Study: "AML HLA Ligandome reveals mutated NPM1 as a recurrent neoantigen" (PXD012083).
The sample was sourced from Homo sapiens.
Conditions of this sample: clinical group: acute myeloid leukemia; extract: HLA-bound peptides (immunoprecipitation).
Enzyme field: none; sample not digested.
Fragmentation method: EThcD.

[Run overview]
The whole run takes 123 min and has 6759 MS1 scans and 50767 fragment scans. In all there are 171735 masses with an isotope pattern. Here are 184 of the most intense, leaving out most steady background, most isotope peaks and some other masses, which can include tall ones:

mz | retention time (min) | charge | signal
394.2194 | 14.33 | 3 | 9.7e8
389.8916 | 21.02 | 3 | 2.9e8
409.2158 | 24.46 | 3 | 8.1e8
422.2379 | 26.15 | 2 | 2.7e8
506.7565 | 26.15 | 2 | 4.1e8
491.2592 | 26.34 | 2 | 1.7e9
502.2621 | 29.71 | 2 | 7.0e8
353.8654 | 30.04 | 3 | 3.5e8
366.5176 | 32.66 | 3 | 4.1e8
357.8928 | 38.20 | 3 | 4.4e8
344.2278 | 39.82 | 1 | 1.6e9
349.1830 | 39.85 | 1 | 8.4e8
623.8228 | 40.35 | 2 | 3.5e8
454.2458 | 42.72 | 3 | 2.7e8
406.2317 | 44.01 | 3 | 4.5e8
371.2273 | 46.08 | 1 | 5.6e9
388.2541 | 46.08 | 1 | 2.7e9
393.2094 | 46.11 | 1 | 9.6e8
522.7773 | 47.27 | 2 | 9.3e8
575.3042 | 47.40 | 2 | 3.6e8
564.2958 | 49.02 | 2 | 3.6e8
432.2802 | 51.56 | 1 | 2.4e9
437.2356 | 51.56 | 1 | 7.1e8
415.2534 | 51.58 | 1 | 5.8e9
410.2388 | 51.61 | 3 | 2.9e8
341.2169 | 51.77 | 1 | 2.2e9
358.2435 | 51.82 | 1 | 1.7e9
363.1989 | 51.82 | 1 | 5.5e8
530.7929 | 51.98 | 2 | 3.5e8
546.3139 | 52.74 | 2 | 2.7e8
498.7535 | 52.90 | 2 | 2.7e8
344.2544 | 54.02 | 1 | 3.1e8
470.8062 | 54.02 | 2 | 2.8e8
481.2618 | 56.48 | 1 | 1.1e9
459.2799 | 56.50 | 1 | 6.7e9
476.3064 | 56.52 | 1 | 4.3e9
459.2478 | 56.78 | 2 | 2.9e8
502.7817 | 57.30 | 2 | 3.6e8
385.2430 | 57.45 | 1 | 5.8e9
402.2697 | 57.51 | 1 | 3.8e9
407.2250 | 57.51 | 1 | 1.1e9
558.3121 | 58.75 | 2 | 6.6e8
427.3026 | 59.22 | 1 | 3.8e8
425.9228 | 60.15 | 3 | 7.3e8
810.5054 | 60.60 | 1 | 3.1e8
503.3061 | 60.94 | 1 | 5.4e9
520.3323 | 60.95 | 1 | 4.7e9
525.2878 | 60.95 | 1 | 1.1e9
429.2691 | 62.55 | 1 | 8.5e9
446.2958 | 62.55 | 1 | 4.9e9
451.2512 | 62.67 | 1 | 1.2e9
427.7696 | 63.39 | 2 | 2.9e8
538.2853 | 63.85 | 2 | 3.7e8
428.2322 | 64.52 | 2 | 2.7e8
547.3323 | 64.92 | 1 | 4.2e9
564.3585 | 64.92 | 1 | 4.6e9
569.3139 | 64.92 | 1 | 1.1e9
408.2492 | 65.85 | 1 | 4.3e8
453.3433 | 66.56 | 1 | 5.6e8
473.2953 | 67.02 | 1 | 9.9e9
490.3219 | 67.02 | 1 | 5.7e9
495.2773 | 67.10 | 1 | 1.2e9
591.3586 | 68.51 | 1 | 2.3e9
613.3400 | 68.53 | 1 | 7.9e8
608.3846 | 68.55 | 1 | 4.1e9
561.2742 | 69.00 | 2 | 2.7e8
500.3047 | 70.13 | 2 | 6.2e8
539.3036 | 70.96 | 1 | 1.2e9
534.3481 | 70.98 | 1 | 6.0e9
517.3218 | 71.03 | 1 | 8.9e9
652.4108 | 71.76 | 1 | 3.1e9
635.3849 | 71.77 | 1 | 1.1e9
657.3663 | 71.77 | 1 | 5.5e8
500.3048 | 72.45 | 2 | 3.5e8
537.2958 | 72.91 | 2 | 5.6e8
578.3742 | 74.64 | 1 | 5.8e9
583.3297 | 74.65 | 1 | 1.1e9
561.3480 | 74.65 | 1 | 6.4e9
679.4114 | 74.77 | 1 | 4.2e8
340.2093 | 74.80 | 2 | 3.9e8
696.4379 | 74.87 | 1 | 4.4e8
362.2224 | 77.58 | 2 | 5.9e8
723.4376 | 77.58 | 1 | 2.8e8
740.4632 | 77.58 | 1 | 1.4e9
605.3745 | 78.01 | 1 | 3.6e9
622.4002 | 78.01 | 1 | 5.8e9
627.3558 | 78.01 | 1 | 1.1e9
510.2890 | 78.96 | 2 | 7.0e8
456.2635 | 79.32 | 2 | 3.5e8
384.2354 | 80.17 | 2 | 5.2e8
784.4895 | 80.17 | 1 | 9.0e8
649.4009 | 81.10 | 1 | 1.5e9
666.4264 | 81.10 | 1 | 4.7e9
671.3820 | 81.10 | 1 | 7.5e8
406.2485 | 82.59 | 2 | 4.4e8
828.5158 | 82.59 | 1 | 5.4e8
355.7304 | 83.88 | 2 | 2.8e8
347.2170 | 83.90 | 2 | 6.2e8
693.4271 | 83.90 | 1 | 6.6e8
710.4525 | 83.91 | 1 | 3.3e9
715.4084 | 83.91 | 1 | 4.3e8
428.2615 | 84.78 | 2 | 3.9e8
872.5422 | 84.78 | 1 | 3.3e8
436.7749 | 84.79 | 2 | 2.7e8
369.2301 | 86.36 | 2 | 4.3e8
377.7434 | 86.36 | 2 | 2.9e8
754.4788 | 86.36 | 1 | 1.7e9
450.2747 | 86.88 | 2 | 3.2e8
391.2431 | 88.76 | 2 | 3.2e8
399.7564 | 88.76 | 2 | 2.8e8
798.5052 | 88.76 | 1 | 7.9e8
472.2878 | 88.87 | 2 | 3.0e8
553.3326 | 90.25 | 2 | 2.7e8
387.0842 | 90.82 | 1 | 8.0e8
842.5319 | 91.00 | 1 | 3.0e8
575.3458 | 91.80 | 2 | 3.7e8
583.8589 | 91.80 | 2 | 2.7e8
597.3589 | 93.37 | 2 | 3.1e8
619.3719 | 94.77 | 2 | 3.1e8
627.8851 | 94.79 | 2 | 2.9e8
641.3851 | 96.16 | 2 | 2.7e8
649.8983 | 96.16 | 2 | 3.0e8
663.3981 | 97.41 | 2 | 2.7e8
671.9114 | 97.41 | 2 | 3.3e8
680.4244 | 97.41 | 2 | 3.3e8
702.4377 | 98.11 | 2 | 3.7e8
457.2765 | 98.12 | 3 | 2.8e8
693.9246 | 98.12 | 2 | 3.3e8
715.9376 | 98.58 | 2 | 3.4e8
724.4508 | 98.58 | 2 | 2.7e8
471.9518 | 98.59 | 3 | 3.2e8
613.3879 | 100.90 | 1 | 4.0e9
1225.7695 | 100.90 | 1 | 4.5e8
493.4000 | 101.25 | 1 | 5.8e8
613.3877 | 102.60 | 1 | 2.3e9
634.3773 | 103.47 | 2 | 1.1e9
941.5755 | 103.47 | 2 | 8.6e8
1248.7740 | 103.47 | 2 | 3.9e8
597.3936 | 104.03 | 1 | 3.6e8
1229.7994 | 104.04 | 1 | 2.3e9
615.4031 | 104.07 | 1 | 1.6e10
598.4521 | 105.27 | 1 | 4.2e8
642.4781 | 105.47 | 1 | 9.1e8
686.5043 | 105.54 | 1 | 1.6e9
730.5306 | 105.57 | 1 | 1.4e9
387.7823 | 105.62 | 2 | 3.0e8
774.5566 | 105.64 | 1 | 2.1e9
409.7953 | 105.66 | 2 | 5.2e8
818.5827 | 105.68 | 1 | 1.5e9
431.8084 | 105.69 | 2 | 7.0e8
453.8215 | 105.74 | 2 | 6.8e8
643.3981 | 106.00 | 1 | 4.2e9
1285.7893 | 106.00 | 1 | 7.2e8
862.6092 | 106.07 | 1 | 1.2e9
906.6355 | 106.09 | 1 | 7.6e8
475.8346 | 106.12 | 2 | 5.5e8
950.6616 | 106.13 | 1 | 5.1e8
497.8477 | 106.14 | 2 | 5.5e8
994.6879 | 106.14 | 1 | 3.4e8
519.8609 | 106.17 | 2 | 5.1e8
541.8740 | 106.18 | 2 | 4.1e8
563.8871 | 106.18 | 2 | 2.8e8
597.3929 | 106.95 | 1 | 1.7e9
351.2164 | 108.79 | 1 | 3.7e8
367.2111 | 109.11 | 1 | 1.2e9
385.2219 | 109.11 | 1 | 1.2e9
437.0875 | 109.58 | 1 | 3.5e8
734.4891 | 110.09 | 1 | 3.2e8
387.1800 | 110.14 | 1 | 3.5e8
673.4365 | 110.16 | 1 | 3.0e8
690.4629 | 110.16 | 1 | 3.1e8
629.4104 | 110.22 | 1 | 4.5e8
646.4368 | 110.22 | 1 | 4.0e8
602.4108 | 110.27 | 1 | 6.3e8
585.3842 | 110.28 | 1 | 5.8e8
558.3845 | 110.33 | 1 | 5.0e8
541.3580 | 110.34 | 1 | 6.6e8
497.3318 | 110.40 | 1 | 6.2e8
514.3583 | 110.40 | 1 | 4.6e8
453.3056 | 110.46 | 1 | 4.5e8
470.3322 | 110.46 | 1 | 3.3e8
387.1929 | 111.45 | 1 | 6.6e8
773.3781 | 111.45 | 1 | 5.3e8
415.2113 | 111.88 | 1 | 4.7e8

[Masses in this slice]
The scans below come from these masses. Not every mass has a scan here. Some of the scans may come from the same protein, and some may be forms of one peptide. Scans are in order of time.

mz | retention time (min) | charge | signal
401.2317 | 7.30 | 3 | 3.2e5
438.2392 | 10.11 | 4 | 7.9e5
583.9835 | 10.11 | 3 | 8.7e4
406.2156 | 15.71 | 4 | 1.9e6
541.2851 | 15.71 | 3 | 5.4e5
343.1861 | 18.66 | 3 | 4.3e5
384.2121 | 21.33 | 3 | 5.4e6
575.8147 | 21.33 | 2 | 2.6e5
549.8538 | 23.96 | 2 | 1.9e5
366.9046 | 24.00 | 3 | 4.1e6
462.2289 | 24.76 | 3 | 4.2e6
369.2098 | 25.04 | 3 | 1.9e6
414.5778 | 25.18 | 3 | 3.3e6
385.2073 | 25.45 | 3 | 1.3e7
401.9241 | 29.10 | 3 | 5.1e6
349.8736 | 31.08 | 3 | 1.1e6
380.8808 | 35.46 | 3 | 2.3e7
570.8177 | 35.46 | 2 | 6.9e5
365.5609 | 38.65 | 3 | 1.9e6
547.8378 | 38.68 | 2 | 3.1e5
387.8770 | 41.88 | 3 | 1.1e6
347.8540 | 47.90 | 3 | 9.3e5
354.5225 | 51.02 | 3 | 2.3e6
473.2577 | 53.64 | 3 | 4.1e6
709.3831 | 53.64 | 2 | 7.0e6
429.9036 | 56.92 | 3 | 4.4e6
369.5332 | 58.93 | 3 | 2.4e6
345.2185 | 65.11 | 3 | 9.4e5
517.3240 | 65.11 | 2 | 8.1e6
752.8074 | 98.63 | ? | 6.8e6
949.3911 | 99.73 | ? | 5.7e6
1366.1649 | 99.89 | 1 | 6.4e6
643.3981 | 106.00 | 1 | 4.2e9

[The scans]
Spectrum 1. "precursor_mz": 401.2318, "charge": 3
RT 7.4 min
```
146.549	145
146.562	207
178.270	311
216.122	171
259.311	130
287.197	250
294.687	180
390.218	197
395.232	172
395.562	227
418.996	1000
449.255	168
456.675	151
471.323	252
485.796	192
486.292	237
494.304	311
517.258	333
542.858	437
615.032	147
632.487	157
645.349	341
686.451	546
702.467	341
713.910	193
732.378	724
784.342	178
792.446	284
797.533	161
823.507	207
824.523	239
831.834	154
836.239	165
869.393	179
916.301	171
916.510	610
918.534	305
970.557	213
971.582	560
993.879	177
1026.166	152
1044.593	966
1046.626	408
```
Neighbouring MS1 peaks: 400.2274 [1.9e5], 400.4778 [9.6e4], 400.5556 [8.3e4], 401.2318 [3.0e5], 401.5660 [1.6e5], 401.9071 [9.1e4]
Annotation: 287.197 -> z2 | 395.232 -> precursor-H2O^3 | 395.562 -> precursor-NH3^3 | 471.323 -> z4 | 485.796 -> z8^2 | 517.258 -> c4 | 645.349 -> c5 | 686.451 -> z6 | 702.467 -> y6 | 732.378 -> c6 | 823.507 -> z7 | 916.510 -> c8 | 970.557 -> z8 | 971.582 -> z8+H | 1044.593 -> c9
Hits:
- NTFHKSAIKR	high

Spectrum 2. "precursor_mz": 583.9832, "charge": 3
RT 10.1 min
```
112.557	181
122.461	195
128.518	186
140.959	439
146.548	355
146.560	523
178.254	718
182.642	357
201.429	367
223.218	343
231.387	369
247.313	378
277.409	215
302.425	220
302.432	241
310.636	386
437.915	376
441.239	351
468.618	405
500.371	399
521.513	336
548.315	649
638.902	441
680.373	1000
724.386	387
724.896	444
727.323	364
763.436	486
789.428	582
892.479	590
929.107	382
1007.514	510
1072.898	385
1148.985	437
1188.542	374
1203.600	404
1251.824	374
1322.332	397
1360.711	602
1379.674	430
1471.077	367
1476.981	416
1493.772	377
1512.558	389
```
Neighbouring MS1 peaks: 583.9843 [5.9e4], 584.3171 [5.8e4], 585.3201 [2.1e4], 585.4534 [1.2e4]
Annotation: 500.371 -> z4 | 548.315 -> c5 | 680.373 -> z11^2 | 763.436 -> c7 | 892.479 -> c8 | 1007.514 -> c9 | 1379.674 -> c12
Hits:
- SSISRKSEDDEKLKK	fairly high

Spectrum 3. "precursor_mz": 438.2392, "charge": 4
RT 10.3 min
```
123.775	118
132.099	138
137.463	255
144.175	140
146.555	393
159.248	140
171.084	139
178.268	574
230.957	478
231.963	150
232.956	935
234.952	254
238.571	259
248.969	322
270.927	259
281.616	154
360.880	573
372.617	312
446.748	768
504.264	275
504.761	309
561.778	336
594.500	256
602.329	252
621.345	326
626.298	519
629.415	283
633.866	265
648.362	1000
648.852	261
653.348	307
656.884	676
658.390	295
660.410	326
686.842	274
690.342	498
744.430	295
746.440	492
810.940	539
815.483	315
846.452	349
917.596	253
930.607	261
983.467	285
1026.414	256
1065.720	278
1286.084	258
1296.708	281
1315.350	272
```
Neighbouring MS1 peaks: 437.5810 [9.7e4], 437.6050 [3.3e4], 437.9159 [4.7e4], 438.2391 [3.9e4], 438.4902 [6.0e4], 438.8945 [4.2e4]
Annotation: 446.748 -> c8^2 | 504.264 -> c9^2 | 504.761 -> c9^2+i | 561.778 -> c10^2 | 602.329 -> z10^2 | 626.298 -> c11^2 | 629.415 -> z5 | 690.342 -> c12^2 | 744.430 -> z6 | 810.940 -> c14^2
Hits:
- SSISRKSEDDEKLKK	high

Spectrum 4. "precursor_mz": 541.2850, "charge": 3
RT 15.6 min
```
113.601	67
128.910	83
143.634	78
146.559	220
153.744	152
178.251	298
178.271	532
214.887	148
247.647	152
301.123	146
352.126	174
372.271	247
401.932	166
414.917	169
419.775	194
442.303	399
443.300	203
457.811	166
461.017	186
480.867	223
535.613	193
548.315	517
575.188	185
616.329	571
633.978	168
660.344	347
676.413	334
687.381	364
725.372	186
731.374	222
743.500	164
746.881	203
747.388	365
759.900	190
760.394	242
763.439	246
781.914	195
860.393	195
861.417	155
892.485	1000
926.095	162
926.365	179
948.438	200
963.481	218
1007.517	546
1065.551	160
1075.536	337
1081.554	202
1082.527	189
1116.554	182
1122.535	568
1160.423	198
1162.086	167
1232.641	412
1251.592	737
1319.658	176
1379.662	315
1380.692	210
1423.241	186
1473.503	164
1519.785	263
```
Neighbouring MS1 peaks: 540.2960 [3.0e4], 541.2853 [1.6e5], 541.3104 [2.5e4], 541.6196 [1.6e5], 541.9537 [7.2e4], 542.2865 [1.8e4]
Relative to scan 2, the neutral mass is about 128.09 Da lighter. Recurring here: scan 2's c5, c7, c8, c9 and c12. Moved by the same mass, divided by the ion's charge: that scan's z4 to 372.271 (z3 here), z11^2 to 616.329 (z10^2 here).
Annotation: 372.271 -> z3 | 535.613 -> precursor-NH3^3 | 548.315 -> c5 | 616.329 -> z10^2 | 676.413 -> c6 | 731.374 -> z6 | 746.881 -> c13^2 | 747.388 -> y6 | 759.900 -> z13^2 | 763.439 -> c7 | 861.417 -> z7+H | 892.485 -> c8 | 963.481 -> y8 | 1007.517 -> c9 | 1075.536 -> z9 | 1122.535 -> c10 | 1232.641 -> z10+H | 1251.592 -> c11 | 1379.662 -> c12
Hits:
- SSISRKSEDDEKLK	high

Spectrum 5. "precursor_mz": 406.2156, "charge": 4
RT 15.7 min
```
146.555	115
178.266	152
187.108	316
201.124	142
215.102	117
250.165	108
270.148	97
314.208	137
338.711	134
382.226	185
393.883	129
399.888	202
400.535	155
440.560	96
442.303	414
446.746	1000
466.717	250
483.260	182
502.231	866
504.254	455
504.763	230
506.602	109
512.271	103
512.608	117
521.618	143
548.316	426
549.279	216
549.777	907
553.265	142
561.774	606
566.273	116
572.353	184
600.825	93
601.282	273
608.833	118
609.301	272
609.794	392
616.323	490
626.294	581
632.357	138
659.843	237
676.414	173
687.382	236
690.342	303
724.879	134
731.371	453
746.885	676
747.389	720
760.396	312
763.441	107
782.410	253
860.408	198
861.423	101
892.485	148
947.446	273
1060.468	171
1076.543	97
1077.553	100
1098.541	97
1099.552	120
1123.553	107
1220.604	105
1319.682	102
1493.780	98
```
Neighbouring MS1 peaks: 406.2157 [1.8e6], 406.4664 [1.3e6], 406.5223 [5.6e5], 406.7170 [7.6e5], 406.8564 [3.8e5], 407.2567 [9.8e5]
The same neutral mass as scan 4, in a different charge state and at about the same time. Shared peaks include that scan's c5, c6, c7, c8, c13^2, y6, z6 and z10^2.
Annotation: 201.124 -> internal SI | 250.165 -> y4-H2O^2 | 270.148 -> b3-H2O | 338.711 -> c6^2 | 382.226 -> c7^2 | 446.746 -> c8^2 | 483.260 -> y12^3 | 504.254 -> c9^2 | 512.271 -> y13^3 | 512.608 -> y13^3+i | 548.316 -> c5 | 553.265 -> b10^2 | 561.774 -> c10^2 | 616.323 -> z10^2 | 626.294 -> c11^2 | 632.357 -> y5 | 659.843 -> z11^2 | 676.414 -> c6 | 690.342 -> c12^2 | 731.371 -> z6 | 746.885 -> c13^2 | 747.389 -> y6 | 763.441 -> c7 | 860.408 -> z7 | 861.423 -> z7+H | 892.485 -> c8 | 947.446 -> z8 | 1076.543 -> z9+H | 1077.553 -> z9+H+i | 1319.682 -> z11+H
Hits:
- SSISRKSEDDEKLK	high

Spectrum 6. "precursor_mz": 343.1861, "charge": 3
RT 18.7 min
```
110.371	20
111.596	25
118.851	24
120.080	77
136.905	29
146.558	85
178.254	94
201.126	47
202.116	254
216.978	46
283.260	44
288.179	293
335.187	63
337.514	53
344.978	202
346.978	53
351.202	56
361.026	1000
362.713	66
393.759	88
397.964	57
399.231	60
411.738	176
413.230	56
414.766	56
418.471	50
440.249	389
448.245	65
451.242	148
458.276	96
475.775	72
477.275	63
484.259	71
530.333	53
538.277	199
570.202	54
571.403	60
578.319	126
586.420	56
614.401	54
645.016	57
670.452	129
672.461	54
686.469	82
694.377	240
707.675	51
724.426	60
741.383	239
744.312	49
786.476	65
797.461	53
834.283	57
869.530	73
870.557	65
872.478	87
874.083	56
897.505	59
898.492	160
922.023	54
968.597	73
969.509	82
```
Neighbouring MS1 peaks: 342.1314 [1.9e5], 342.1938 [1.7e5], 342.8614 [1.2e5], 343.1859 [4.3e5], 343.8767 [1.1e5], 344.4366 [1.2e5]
Annotation: 120.080 -> imm. F | 288.179 -> c2 | 335.187 -> z3 | 337.514 -> precursor-NH3^3 | 351.202 -> y3 | 411.738 -> c6^2 | 440.249 -> c7^2 | 448.245 -> y7-H2O^2 | 451.242 -> c3 | 538.277 -> c4 | 578.319 -> z5 | 694.377 -> c5 | 741.383 -> z6 | 898.492 -> z7+H
Hits:
- NRYSRKGF	high

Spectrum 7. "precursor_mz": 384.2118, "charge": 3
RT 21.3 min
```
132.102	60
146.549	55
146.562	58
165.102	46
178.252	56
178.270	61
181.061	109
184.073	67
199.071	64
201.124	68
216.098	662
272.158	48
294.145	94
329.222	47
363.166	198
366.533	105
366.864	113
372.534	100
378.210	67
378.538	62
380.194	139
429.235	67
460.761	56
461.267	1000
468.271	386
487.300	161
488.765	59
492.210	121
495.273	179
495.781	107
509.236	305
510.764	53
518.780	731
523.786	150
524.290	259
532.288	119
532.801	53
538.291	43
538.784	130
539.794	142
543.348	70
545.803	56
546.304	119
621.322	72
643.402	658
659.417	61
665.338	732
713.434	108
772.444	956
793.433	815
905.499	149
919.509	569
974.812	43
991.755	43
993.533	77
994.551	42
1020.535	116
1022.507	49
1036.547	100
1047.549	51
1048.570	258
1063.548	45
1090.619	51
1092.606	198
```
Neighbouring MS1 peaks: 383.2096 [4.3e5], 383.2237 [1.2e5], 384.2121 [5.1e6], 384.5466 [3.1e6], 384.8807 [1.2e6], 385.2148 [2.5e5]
Annotation: 132.102 -> y1 | 199.071 -> b2-NH3 | 216.098 -> b2 | 363.166 -> b3 | 378.210 -> precursor-H2O^3 | 378.538 -> precursor-NH3^3 | 380.194 -> c3 | 461.267 -> c7^2 | 468.271 -> y7^2 | 487.300 -> z4 | 492.210 -> b4 | 509.236 -> c4 | 518.780 -> c8^2 | 523.786 -> y8-NH3^2 | 524.290 -> z8^2 | 643.402 -> z5 | 659.417 -> y5 | 665.338 -> c5 | 772.444 -> z6 | 793.433 -> c6 | 919.509 -> z7 | 1036.547 -> c8
Hits:
- SQFERKKDL	high

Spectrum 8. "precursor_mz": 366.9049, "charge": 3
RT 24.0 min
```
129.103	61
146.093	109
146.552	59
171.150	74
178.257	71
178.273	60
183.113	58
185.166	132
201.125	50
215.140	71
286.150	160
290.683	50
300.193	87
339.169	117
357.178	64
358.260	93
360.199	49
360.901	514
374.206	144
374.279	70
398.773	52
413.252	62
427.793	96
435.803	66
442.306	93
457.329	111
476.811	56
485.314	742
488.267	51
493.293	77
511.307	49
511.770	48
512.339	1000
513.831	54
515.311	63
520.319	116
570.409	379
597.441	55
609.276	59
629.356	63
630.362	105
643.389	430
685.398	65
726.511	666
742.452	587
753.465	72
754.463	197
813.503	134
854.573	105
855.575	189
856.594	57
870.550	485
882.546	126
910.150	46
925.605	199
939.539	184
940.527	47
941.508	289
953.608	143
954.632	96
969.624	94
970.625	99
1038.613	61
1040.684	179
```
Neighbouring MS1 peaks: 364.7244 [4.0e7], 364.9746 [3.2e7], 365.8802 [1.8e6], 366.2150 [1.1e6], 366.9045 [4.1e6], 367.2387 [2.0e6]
Annotation: 129.103 -> y1-H2O | 201.125 -> a2 | 339.169 -> b3-H2O | 357.178 -> b3 | 358.260 -> z3 | 360.901 -> precursor-H2O^3 | 374.206 -> c3 | 374.279 -> y3 | 427.793 -> z7^2 | 435.803 -> y7^2 | 457.329 -> z4 | 476.811 -> y8-NH3^2 | 485.314 -> c8^2 | 570.409 -> z5 | 643.389 -> c5 | 726.511 -> z6 | 742.452 -> c6 | 854.573 -> z7 | 855.575 -> z7+H | 870.550 -> c7 | 969.624 -> c8 | 970.625 -> c8+i
Hits:
- EVQRIVKVK	high

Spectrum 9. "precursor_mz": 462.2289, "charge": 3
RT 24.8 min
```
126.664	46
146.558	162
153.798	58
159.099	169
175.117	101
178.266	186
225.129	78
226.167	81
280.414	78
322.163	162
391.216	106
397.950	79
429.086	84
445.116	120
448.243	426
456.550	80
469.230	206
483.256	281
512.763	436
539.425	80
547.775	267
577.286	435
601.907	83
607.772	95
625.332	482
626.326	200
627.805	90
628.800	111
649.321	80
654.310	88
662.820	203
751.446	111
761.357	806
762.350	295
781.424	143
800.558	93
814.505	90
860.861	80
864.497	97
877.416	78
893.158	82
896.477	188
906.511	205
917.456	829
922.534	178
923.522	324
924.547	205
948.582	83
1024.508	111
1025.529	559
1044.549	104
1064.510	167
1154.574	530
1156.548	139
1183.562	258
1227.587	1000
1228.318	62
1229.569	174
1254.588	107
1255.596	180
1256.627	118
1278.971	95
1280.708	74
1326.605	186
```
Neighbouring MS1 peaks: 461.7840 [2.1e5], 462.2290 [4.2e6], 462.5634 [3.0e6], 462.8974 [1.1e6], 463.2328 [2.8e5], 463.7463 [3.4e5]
Annotation: 159.099 -> z1 | 175.117 -> y1 | 322.163 -> z2 | 391.216 -> z5^2 | 448.243 -> z6^2 | 456.550 -> precursor-NH3^3 | 469.230 -> z3 | 512.763 -> z7^2 | 577.286 -> z8^2 | 625.332 -> z4 | 627.805 -> z9^2 | 761.357 -> c6 | 781.424 -> z5 | 896.477 -> z6+H | 917.456 -> c7 | 1024.508 -> z7 | 1025.529 -> z7+H | 1064.510 -> c8 | 1227.587 -> c9 | 1254.588 -> z9
Hits:
- NTEENRRFYR	high

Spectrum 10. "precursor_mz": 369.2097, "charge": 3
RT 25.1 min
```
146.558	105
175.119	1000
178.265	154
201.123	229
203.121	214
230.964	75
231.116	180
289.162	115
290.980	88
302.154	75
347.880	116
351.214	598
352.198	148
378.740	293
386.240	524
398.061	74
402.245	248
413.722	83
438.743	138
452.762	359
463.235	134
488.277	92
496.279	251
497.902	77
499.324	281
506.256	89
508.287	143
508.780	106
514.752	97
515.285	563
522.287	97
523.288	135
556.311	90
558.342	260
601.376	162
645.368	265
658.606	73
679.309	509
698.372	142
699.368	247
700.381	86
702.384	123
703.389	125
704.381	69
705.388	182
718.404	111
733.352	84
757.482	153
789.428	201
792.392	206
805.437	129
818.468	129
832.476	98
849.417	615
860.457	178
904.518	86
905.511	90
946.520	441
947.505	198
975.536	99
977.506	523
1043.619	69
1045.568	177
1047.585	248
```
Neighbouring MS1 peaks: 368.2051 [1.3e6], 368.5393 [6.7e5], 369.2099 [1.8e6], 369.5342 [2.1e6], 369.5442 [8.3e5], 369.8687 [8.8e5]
Annotation: 201.123 -> y2-H2O | 289.162 -> c2 | 347.880 -> precursor-CH4SO^3 | 352.198 -> y6-H2O^2 | 402.245 -> c3 | 452.762 -> c7^2 | 496.279 -> c8^2 | 506.256 -> z4 | 601.376 -> c5 | 703.389 -> y6-H2O | 704.381 -> y6-NH3 | 705.388 -> z6 | 757.482 -> c6 | 818.468 -> z7 | 904.518 -> c7
Hits:
- DRIKARM(+15.99)SL	high

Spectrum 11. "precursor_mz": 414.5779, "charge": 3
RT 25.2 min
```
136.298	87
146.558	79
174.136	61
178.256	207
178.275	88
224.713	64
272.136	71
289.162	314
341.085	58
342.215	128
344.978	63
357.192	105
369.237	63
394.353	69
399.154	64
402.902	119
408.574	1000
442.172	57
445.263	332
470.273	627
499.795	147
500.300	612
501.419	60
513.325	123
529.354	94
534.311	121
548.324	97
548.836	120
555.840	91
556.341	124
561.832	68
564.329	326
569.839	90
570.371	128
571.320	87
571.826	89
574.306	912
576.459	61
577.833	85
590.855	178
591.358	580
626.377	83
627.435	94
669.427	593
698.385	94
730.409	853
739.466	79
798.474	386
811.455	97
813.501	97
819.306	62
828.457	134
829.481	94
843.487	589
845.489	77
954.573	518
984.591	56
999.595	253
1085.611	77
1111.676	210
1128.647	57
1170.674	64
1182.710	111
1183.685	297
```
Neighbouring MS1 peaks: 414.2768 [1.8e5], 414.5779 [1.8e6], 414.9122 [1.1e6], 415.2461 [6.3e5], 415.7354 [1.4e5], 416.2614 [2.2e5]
Annotation: 272.136 -> b2 | 289.162 -> c2 | 357.192 -> b5^2 | 408.574 -> precursor-H2O^3 | 445.263 -> c3 | 500.300 -> c7^2 | 513.325 -> z4 | 555.840 -> z8^2 | 556.341 -> z8^2+i | 564.329 -> c8^2 | 574.306 -> c4 | 669.427 -> z5 | 730.409 -> c5 | 798.474 -> z6 | 843.487 -> c6 | 954.573 -> z7 | 999.595 -> c7 | 1111.676 -> z8+H
Hits:
- DRRERLRQL	high

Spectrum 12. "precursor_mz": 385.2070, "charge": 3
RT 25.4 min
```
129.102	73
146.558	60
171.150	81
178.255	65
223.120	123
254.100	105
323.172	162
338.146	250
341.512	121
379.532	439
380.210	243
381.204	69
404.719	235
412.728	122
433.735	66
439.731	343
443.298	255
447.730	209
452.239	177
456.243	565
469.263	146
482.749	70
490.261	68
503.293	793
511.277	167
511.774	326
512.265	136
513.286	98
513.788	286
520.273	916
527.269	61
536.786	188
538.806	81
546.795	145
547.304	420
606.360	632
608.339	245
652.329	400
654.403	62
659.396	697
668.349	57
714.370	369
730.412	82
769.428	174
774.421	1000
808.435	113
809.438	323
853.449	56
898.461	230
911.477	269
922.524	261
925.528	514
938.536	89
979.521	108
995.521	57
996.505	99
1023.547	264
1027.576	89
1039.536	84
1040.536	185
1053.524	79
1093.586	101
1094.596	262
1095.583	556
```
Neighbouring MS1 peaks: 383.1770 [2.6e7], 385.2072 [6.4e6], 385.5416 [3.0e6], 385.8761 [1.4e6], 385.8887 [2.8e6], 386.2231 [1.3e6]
Annotation: 379.532 -> precursor-NH3^3 | 381.204 -> z3 | 404.719 -> z6^2 | 412.728 -> y6^2 | 447.730 -> b7^2 | 456.243 -> c7^2 | 503.293 -> c4 | 511.277 -> y8-NH3^2 | 520.273 -> c8^2 | 652.329 -> z5 | 659.396 -> c5 | 668.349 -> y5 | 774.421 -> c6 | 808.435 -> z6 | 809.438 -> z6+H | 911.477 -> c7 | 922.524 -> z7+H | 1039.536 -> c8
Hits:
- DTLRRDHQL	high

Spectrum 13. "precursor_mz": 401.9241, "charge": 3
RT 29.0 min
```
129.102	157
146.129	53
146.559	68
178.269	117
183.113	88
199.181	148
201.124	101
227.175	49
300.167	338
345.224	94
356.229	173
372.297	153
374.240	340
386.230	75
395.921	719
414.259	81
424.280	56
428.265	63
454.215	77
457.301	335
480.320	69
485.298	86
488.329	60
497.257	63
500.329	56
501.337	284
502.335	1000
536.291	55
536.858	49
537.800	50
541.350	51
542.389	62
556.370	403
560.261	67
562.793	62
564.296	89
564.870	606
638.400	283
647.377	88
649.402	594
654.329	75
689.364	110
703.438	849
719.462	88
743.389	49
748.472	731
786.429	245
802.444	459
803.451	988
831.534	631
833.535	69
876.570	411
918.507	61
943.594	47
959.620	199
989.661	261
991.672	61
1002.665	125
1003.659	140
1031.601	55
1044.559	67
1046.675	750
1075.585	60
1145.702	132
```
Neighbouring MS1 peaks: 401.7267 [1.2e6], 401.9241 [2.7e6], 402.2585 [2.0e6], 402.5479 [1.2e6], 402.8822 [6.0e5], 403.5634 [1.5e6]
Annotation: 201.124 -> a2 | 345.224 -> y3 | 374.240 -> c3 | 395.921 -> precursor-H2O^3 | 424.280 -> y7^2 | 457.301 -> z4 | 480.320 -> z8^2 | 488.329 -> y8^2 | 502.335 -> c4 | 556.370 -> z5 | 649.402 -> c5 | 703.438 -> z6 | 719.462 -> y6 | 748.472 -> c6 | 831.534 -> z7 | 876.570 -> c7 | 959.620 -> z8 | 989.661 -> c8 | 1046.675 -> c9
Hits:
- EVKKFVKIGR	high

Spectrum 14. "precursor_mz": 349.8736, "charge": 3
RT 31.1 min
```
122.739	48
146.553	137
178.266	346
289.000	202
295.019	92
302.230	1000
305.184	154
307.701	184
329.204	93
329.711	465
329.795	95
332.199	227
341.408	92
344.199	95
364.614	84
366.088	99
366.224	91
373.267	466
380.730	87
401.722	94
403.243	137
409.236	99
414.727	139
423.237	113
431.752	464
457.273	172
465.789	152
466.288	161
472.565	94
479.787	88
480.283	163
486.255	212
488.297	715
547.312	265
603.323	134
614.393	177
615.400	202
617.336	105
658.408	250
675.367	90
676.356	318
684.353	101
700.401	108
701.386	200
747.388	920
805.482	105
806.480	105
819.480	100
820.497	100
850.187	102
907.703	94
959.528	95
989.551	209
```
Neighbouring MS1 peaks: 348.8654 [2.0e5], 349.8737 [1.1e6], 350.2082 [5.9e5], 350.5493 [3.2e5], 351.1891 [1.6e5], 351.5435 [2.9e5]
Annotation: 302.230 -> c2 | 329.711 -> c5^2 | 344.199 -> precursor-NH3^3 | 373.267 -> c3 | 403.243 -> c6^2 | 414.727 -> b7-NH3^2 | 423.237 -> b7^2 | 431.752 -> c7^2 | 479.787 -> b8^2 | 488.297 -> c8^2 | 547.312 -> z5 | 658.408 -> c5 | 676.356 -> z6 | 747.388 -> z7 | 805.482 -> c6 | 806.480 -> c6+i
Hits:
- KRAERFGIA	high

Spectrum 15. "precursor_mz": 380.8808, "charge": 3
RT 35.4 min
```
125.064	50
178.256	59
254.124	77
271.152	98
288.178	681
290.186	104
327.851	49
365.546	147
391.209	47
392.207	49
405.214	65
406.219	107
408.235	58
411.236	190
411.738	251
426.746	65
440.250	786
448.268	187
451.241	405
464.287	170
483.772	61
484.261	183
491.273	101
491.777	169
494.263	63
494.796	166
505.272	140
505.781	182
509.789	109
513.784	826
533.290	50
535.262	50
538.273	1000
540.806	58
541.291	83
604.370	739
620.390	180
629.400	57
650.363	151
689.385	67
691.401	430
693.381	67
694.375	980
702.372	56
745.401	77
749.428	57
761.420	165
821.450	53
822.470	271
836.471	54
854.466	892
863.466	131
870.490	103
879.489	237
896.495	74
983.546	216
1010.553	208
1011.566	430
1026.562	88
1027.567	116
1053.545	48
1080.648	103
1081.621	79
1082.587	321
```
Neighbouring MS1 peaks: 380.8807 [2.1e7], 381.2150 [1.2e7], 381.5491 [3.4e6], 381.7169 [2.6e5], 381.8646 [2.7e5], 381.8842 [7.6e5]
Relative to scan 6, this peptide measures about 113.08 Da heavier. Shared peaks include scan 6's c2, c3, c4, c5, c6^2 and c7^2. Shifted by that mass: scan 6's y3 to 464.287 (y4 here), z3 to 448.268 (z4 here), z5 to 691.401 (z6 here), z6 to 854.466 (z7 here).
Annotation: 254.124 -> b2-NH3 | 271.152 -> b2 | 288.178 -> c2 | 406.219 -> a3 | 411.738 -> c6^2 | 440.250 -> c7^2 | 448.268 -> z4 | 451.241 -> c3 | 464.287 -> y4 | 505.272 -> b8^2 | 513.784 -> c8^2 | 538.273 -> c4 | 604.370 -> z5 | 620.390 -> y5 | 691.401 -> z6 | 694.375 -> c5 | 822.470 -> c6 | 854.466 -> z7 | 870.490 -> y7 | 879.489 -> c7 | 1026.562 -> c8
Hits:
- NRYSRKGFL	high

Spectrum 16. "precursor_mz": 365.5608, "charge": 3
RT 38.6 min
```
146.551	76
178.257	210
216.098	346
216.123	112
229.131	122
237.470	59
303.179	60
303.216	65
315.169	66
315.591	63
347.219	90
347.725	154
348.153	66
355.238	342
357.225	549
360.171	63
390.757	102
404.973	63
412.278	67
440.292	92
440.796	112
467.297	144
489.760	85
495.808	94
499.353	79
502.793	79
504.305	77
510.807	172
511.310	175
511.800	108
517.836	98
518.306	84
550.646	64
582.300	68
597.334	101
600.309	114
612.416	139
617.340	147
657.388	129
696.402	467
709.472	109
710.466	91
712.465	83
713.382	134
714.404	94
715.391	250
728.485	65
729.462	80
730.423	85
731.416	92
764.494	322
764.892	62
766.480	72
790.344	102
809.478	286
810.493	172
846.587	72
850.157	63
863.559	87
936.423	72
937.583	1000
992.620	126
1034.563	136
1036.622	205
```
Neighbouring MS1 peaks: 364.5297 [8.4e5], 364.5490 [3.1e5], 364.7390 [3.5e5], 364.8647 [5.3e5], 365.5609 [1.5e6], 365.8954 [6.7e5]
Annotation: 216.098 -> b2 | 303.216 -> y2 | 315.169 -> b3 | 355.238 -> y6^2 | 390.757 -> y7^2 | 440.292 -> y8^2 | 495.808 -> y9-NH3^2 | 499.353 -> z4 | 597.334 -> c6 | 612.416 -> y5 | 696.402 -> c7 | 709.472 -> y6 | 764.494 -> z7 | 809.478 -> c8 | 863.559 -> z8 | 937.583 -> c9 | 992.620 -> z9+H
Hits:
- SQVAPPVLKR	high

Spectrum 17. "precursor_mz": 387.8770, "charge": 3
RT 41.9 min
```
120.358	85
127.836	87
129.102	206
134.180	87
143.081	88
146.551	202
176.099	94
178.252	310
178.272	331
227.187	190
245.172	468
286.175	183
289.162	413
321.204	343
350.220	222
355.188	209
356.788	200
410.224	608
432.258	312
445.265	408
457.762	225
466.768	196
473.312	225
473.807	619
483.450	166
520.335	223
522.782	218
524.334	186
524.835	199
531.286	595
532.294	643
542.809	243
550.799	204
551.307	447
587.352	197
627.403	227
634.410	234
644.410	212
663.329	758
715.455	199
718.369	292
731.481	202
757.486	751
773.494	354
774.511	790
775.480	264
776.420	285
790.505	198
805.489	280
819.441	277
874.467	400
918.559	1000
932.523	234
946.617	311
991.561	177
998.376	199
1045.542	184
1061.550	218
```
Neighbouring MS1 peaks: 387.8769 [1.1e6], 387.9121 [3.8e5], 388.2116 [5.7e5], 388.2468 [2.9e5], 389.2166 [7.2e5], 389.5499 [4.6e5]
Annotation: 289.162 -> c2 | 410.224 -> c6^2 | 445.265 -> c3 | 466.768 -> c7^2 | 522.782 -> b8^2 | 531.286 -> c8^2 | 532.294 -> c4 | 663.329 -> c5 | 718.369 -> z6 | 819.441 -> c6 | 874.467 -> z7 | 932.523 -> c7 | 1061.550 -> c8
Hits:
- DRRSMRIEV	high

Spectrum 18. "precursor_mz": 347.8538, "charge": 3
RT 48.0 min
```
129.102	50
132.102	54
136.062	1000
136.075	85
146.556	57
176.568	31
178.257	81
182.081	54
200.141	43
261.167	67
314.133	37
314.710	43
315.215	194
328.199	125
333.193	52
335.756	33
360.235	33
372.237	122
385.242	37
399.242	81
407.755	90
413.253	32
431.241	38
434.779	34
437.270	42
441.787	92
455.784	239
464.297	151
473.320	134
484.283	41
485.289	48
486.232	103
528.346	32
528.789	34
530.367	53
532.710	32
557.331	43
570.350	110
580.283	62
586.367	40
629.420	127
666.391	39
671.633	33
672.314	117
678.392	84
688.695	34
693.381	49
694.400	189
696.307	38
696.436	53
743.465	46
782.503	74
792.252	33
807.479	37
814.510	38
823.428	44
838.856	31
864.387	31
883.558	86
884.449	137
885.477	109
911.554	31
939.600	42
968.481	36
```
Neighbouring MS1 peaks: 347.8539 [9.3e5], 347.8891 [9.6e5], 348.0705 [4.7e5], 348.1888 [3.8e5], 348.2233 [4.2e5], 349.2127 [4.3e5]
Annotation: 314.133 -> b3-H2O | 486.232 -> c4 | 557.331 -> z4 | 672.314 -> c5 | 693.381 -> y5-NH3 | 694.400 -> z5 | 823.428 -> z6 | 884.449 -> c7
Hits:
- TTEHWLVR	fairly high

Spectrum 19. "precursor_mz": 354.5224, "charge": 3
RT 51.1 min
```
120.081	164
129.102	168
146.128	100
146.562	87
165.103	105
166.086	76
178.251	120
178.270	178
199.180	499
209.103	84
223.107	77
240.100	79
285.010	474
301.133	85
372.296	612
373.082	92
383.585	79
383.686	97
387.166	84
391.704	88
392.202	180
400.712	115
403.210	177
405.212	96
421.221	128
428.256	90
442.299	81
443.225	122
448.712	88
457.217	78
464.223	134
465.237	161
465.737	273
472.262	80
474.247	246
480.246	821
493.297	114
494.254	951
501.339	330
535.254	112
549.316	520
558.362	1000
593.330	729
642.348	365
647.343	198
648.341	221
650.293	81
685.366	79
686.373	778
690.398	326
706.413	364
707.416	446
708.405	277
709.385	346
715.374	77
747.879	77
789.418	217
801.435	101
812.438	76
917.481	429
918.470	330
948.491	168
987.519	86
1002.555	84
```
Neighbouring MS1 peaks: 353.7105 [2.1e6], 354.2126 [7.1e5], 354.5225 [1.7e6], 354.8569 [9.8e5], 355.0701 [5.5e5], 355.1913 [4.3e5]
Annotation: 120.081 -> imm. F | 240.100 -> b2-NH3 | 383.686 -> b6-NH3^2 | 387.166 -> b3-NH3 | 392.202 -> b6^2 | 400.712 -> c6^2 | 421.221 -> c3 | 457.217 -> b7-NH3^2 | 465.737 -> b7^2 | 474.247 -> c7^2 | 549.316 -> c4 | 642.348 -> z5 | 685.366 -> c5-H | 686.373 -> c5 | 789.418 -> z6 | 917.481 -> z7
Hits:
- QQFKHNFL	high

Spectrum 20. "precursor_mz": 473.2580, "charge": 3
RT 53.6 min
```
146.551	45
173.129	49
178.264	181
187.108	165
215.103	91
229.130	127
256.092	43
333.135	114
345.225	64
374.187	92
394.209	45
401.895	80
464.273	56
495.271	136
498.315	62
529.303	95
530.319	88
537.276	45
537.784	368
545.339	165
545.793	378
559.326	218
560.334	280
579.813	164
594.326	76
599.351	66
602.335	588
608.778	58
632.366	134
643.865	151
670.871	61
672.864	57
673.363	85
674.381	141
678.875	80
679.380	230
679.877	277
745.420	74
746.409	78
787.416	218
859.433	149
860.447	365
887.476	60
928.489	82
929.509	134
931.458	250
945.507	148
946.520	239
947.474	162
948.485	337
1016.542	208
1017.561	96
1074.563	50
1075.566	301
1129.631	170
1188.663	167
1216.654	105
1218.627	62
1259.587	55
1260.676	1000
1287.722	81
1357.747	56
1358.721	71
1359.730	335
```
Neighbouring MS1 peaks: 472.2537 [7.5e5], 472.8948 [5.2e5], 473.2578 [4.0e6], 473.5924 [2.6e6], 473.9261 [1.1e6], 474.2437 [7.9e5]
Annotation: 187.108 -> a2 | 215.103 -> b2 | 394.209 -> z7^2 | 401.895 -> y11^3 | 495.271 -> y9^2 | 537.276 -> y10-NH3^2 | 537.784 -> z10^2 | 545.793 -> y10^2 | 559.326 -> z4 | 560.334 -> z4+H | 594.326 -> z11^2 | 602.335 -> y11^2 | 632.366 -> y5 | 643.865 -> z12^2 | 673.363 -> z6 | 674.381 -> z6+H | 746.409 -> c7 | 787.416 -> z7 | 860.447 -> c9 | 1016.542 -> c10 | 1074.563 -> z10 | 1075.566 -> z10+H | 1129.631 -> c11 | 1260.676 -> c12 | 1287.722 -> z12+H
Hits:
- DVITVSNGGRIMR	high

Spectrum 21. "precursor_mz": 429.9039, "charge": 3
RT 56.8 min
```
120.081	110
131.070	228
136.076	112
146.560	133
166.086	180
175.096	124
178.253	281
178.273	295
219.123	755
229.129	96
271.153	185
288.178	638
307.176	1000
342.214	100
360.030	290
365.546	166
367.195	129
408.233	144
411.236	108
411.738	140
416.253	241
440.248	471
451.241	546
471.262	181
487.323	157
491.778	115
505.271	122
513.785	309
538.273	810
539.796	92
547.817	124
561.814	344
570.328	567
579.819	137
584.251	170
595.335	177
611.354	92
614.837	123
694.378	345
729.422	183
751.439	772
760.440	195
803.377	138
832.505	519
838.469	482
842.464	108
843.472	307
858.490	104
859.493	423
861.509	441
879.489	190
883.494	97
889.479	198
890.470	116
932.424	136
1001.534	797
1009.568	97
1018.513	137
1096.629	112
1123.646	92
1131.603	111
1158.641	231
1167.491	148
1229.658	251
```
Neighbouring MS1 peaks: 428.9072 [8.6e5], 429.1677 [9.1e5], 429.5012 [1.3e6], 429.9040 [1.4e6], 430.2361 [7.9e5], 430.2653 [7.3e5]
Compared with scan 15, the neutral mass is about 147.07 Da heavier. Shared peaks include scan 15's c2, c3, c4, c5, c6^2, c7, c7^2 and c8^2. Shifted by that mass: scan 15's y4 to 611.354 (y5 here), z4 to 595.335 (z5 here), z5 to 751.439 (z6 here), z6 to 838.469 (z7 here), z7 to 1001.534 (z8 here).
Annotation: 120.081 -> imm. F | 136.076 -> imm. Y | 166.086 -> y1 | 271.153 -> b2 | 288.178 -> c2 | 411.738 -> c6^2 | 440.248 -> c7^2 | 451.241 -> c3 | 505.271 -> b8^2 | 513.785 -> c8^2 | 538.273 -> c4 | 561.814 -> b9^2 | 570.328 -> c9^2 | 595.335 -> z5 | 611.354 -> y5 | 694.378 -> c5 | 751.439 -> z6 | 838.469 -> z7 | 879.489 -> c7 | 1001.534 -> z8 | 1158.641 -> z9+H
Hits:
- NRYSRKGFLF	high

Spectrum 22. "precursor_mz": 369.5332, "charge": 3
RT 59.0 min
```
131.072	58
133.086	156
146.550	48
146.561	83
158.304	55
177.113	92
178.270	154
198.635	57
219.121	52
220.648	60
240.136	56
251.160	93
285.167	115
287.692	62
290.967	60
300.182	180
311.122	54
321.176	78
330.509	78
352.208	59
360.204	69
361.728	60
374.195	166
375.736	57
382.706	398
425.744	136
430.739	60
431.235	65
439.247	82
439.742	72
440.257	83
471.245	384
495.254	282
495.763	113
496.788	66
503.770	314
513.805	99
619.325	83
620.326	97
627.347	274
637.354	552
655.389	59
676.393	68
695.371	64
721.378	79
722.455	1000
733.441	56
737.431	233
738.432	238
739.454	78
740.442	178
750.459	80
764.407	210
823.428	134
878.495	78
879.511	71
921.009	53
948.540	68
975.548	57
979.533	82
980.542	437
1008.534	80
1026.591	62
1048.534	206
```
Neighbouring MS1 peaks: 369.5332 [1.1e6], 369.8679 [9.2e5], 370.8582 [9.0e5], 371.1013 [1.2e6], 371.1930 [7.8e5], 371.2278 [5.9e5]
Annotation: 240.136 -> y4-H2O^2 | 285.167 -> c2 | 374.195 -> b5^2 | 382.706 -> c5^2 | 430.739 -> b6^2 | 439.247 -> c6^2 | 471.245 -> c3 | 495.254 -> b7^2 | 503.770 -> c7^2 | 627.347 -> c4 | 637.354 -> z5 | 764.407 -> c5 | 823.428 -> z6 | 979.533 -> z7 | 980.542 -> z7+H
Hits:
- (-17.03)-QRWRHLEV	high

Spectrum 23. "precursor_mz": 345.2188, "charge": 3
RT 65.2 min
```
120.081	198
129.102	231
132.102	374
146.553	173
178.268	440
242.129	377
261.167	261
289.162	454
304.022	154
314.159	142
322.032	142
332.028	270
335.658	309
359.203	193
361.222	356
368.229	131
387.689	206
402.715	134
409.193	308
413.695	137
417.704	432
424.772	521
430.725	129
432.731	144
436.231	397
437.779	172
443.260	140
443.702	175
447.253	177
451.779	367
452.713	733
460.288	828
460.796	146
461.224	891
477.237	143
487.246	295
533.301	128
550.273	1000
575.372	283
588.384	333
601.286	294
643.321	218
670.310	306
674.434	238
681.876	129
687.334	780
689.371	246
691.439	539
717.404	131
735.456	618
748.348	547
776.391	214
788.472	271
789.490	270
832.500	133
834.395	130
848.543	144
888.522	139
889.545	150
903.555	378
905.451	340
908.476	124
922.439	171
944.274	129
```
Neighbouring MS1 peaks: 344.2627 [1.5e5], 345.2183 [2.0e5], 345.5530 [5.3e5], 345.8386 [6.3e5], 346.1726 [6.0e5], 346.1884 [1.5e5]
Annotation: 120.081 -> imm. F | 132.102 -> y1 | 361.222 -> c3 | 368.229 -> c6^2 | 424.772 -> c7^2 | 443.260 -> b4 | 451.779 -> b8^2 | 460.288 -> c4 | 575.372 -> z5 | 588.384 -> c5 | 674.434 -> z6 | 735.456 -> c6 | 788.472 -> z7 | 789.490 -> z7+H | 848.543 -> c7 | 888.522 -> y8-NH3
Hits:
- KTNVKFLAI	high

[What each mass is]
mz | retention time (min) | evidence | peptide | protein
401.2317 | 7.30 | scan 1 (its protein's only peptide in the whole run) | NTFHKSAIKR | SHLD2 (rests on one peptide)
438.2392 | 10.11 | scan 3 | SSISRKSEDDEKLKK | SARNP
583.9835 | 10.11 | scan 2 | SSISRKSEDDEKLKK | SARNP
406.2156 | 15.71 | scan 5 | SSISRKSEDDEKLK | SARNP
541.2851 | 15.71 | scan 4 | SSISRKSEDDEKLK | SARNP
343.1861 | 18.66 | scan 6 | NRYSRKGF | SUPT5H
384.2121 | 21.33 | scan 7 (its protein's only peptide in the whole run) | SQFERKKDL | ZNF516 (rests on one peptide)
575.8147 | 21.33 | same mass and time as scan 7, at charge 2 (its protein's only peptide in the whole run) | SQFERKKDL | ZNF516 (rests on one peptide)
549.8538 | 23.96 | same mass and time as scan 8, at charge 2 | EVQRIVKVK | EMC1
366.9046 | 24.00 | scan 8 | EVQRIVKVK | EMC1
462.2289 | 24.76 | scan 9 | NTEENRRFYR | ALDOA
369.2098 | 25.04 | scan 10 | DRIKARM(+15.99)SL | SUPT5H
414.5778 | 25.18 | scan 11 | DRRERLRQL | SF3A2
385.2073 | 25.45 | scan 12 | DTLRRDHQL | CCDC124
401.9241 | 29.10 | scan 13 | EVKKFVKIGR | SF3A2
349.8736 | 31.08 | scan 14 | KRAERFGIA | SARNP
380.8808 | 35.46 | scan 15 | NRYSRKGFL | SUPT5H
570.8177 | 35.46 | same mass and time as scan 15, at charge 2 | NRYSRKGFL | SUPT5H
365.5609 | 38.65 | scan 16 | SQVAPPVLKR | EMC1
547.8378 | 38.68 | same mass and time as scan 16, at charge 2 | SQVAPPVLKR | EMC1
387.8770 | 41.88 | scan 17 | DRRSMRIEV | ZNF687
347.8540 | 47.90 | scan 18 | TTEHWLVR | STT3A
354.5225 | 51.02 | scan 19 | QQFKHNFL | MTCL2
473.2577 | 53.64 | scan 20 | DVITVSNGGRIMR | EMC1
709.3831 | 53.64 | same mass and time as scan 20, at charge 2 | DVITVSNGGRIMR | EMC1
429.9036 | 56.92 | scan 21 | NRYSRKGFLF | SUPT5H
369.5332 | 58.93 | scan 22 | (-17.03)-QRWRHLEV | AKIRIN1
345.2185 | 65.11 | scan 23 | KTNVKFLAI | CTNNB1
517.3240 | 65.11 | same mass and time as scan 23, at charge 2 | KTNVKFLAI | CTNNB1
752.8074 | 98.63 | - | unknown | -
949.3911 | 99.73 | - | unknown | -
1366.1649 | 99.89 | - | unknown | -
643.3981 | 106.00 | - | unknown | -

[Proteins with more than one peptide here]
- Scans 2, 3, 4, 5 and 14: 3 peptides of SAP domain-containing ribonucleoprotein (SARNP, P82979). These scans cover residues 162-176 and 202-210 of its 210 residues.
- Scans 6, 10, 15 and 21: 4 peptides of Transcription elongation factor SPT5 (SUPT5H, O00267). These scans cover residues 314-322 and 364-373 of its 1087 residues.
- Scans 8, 16 and 20: 3 peptides of ER membrane protein complex subunit 1 (EMC1, Q8N766). These scans cover residues 96-108, 612-621 and 703-711 of its 993 residues.
- Scans 11 and 13: 2 peptides of Splicing factor 3A subunit 2 (SF3A2, Q15428). These scans cover residues 25-33 and 105-114 of its 464 residues.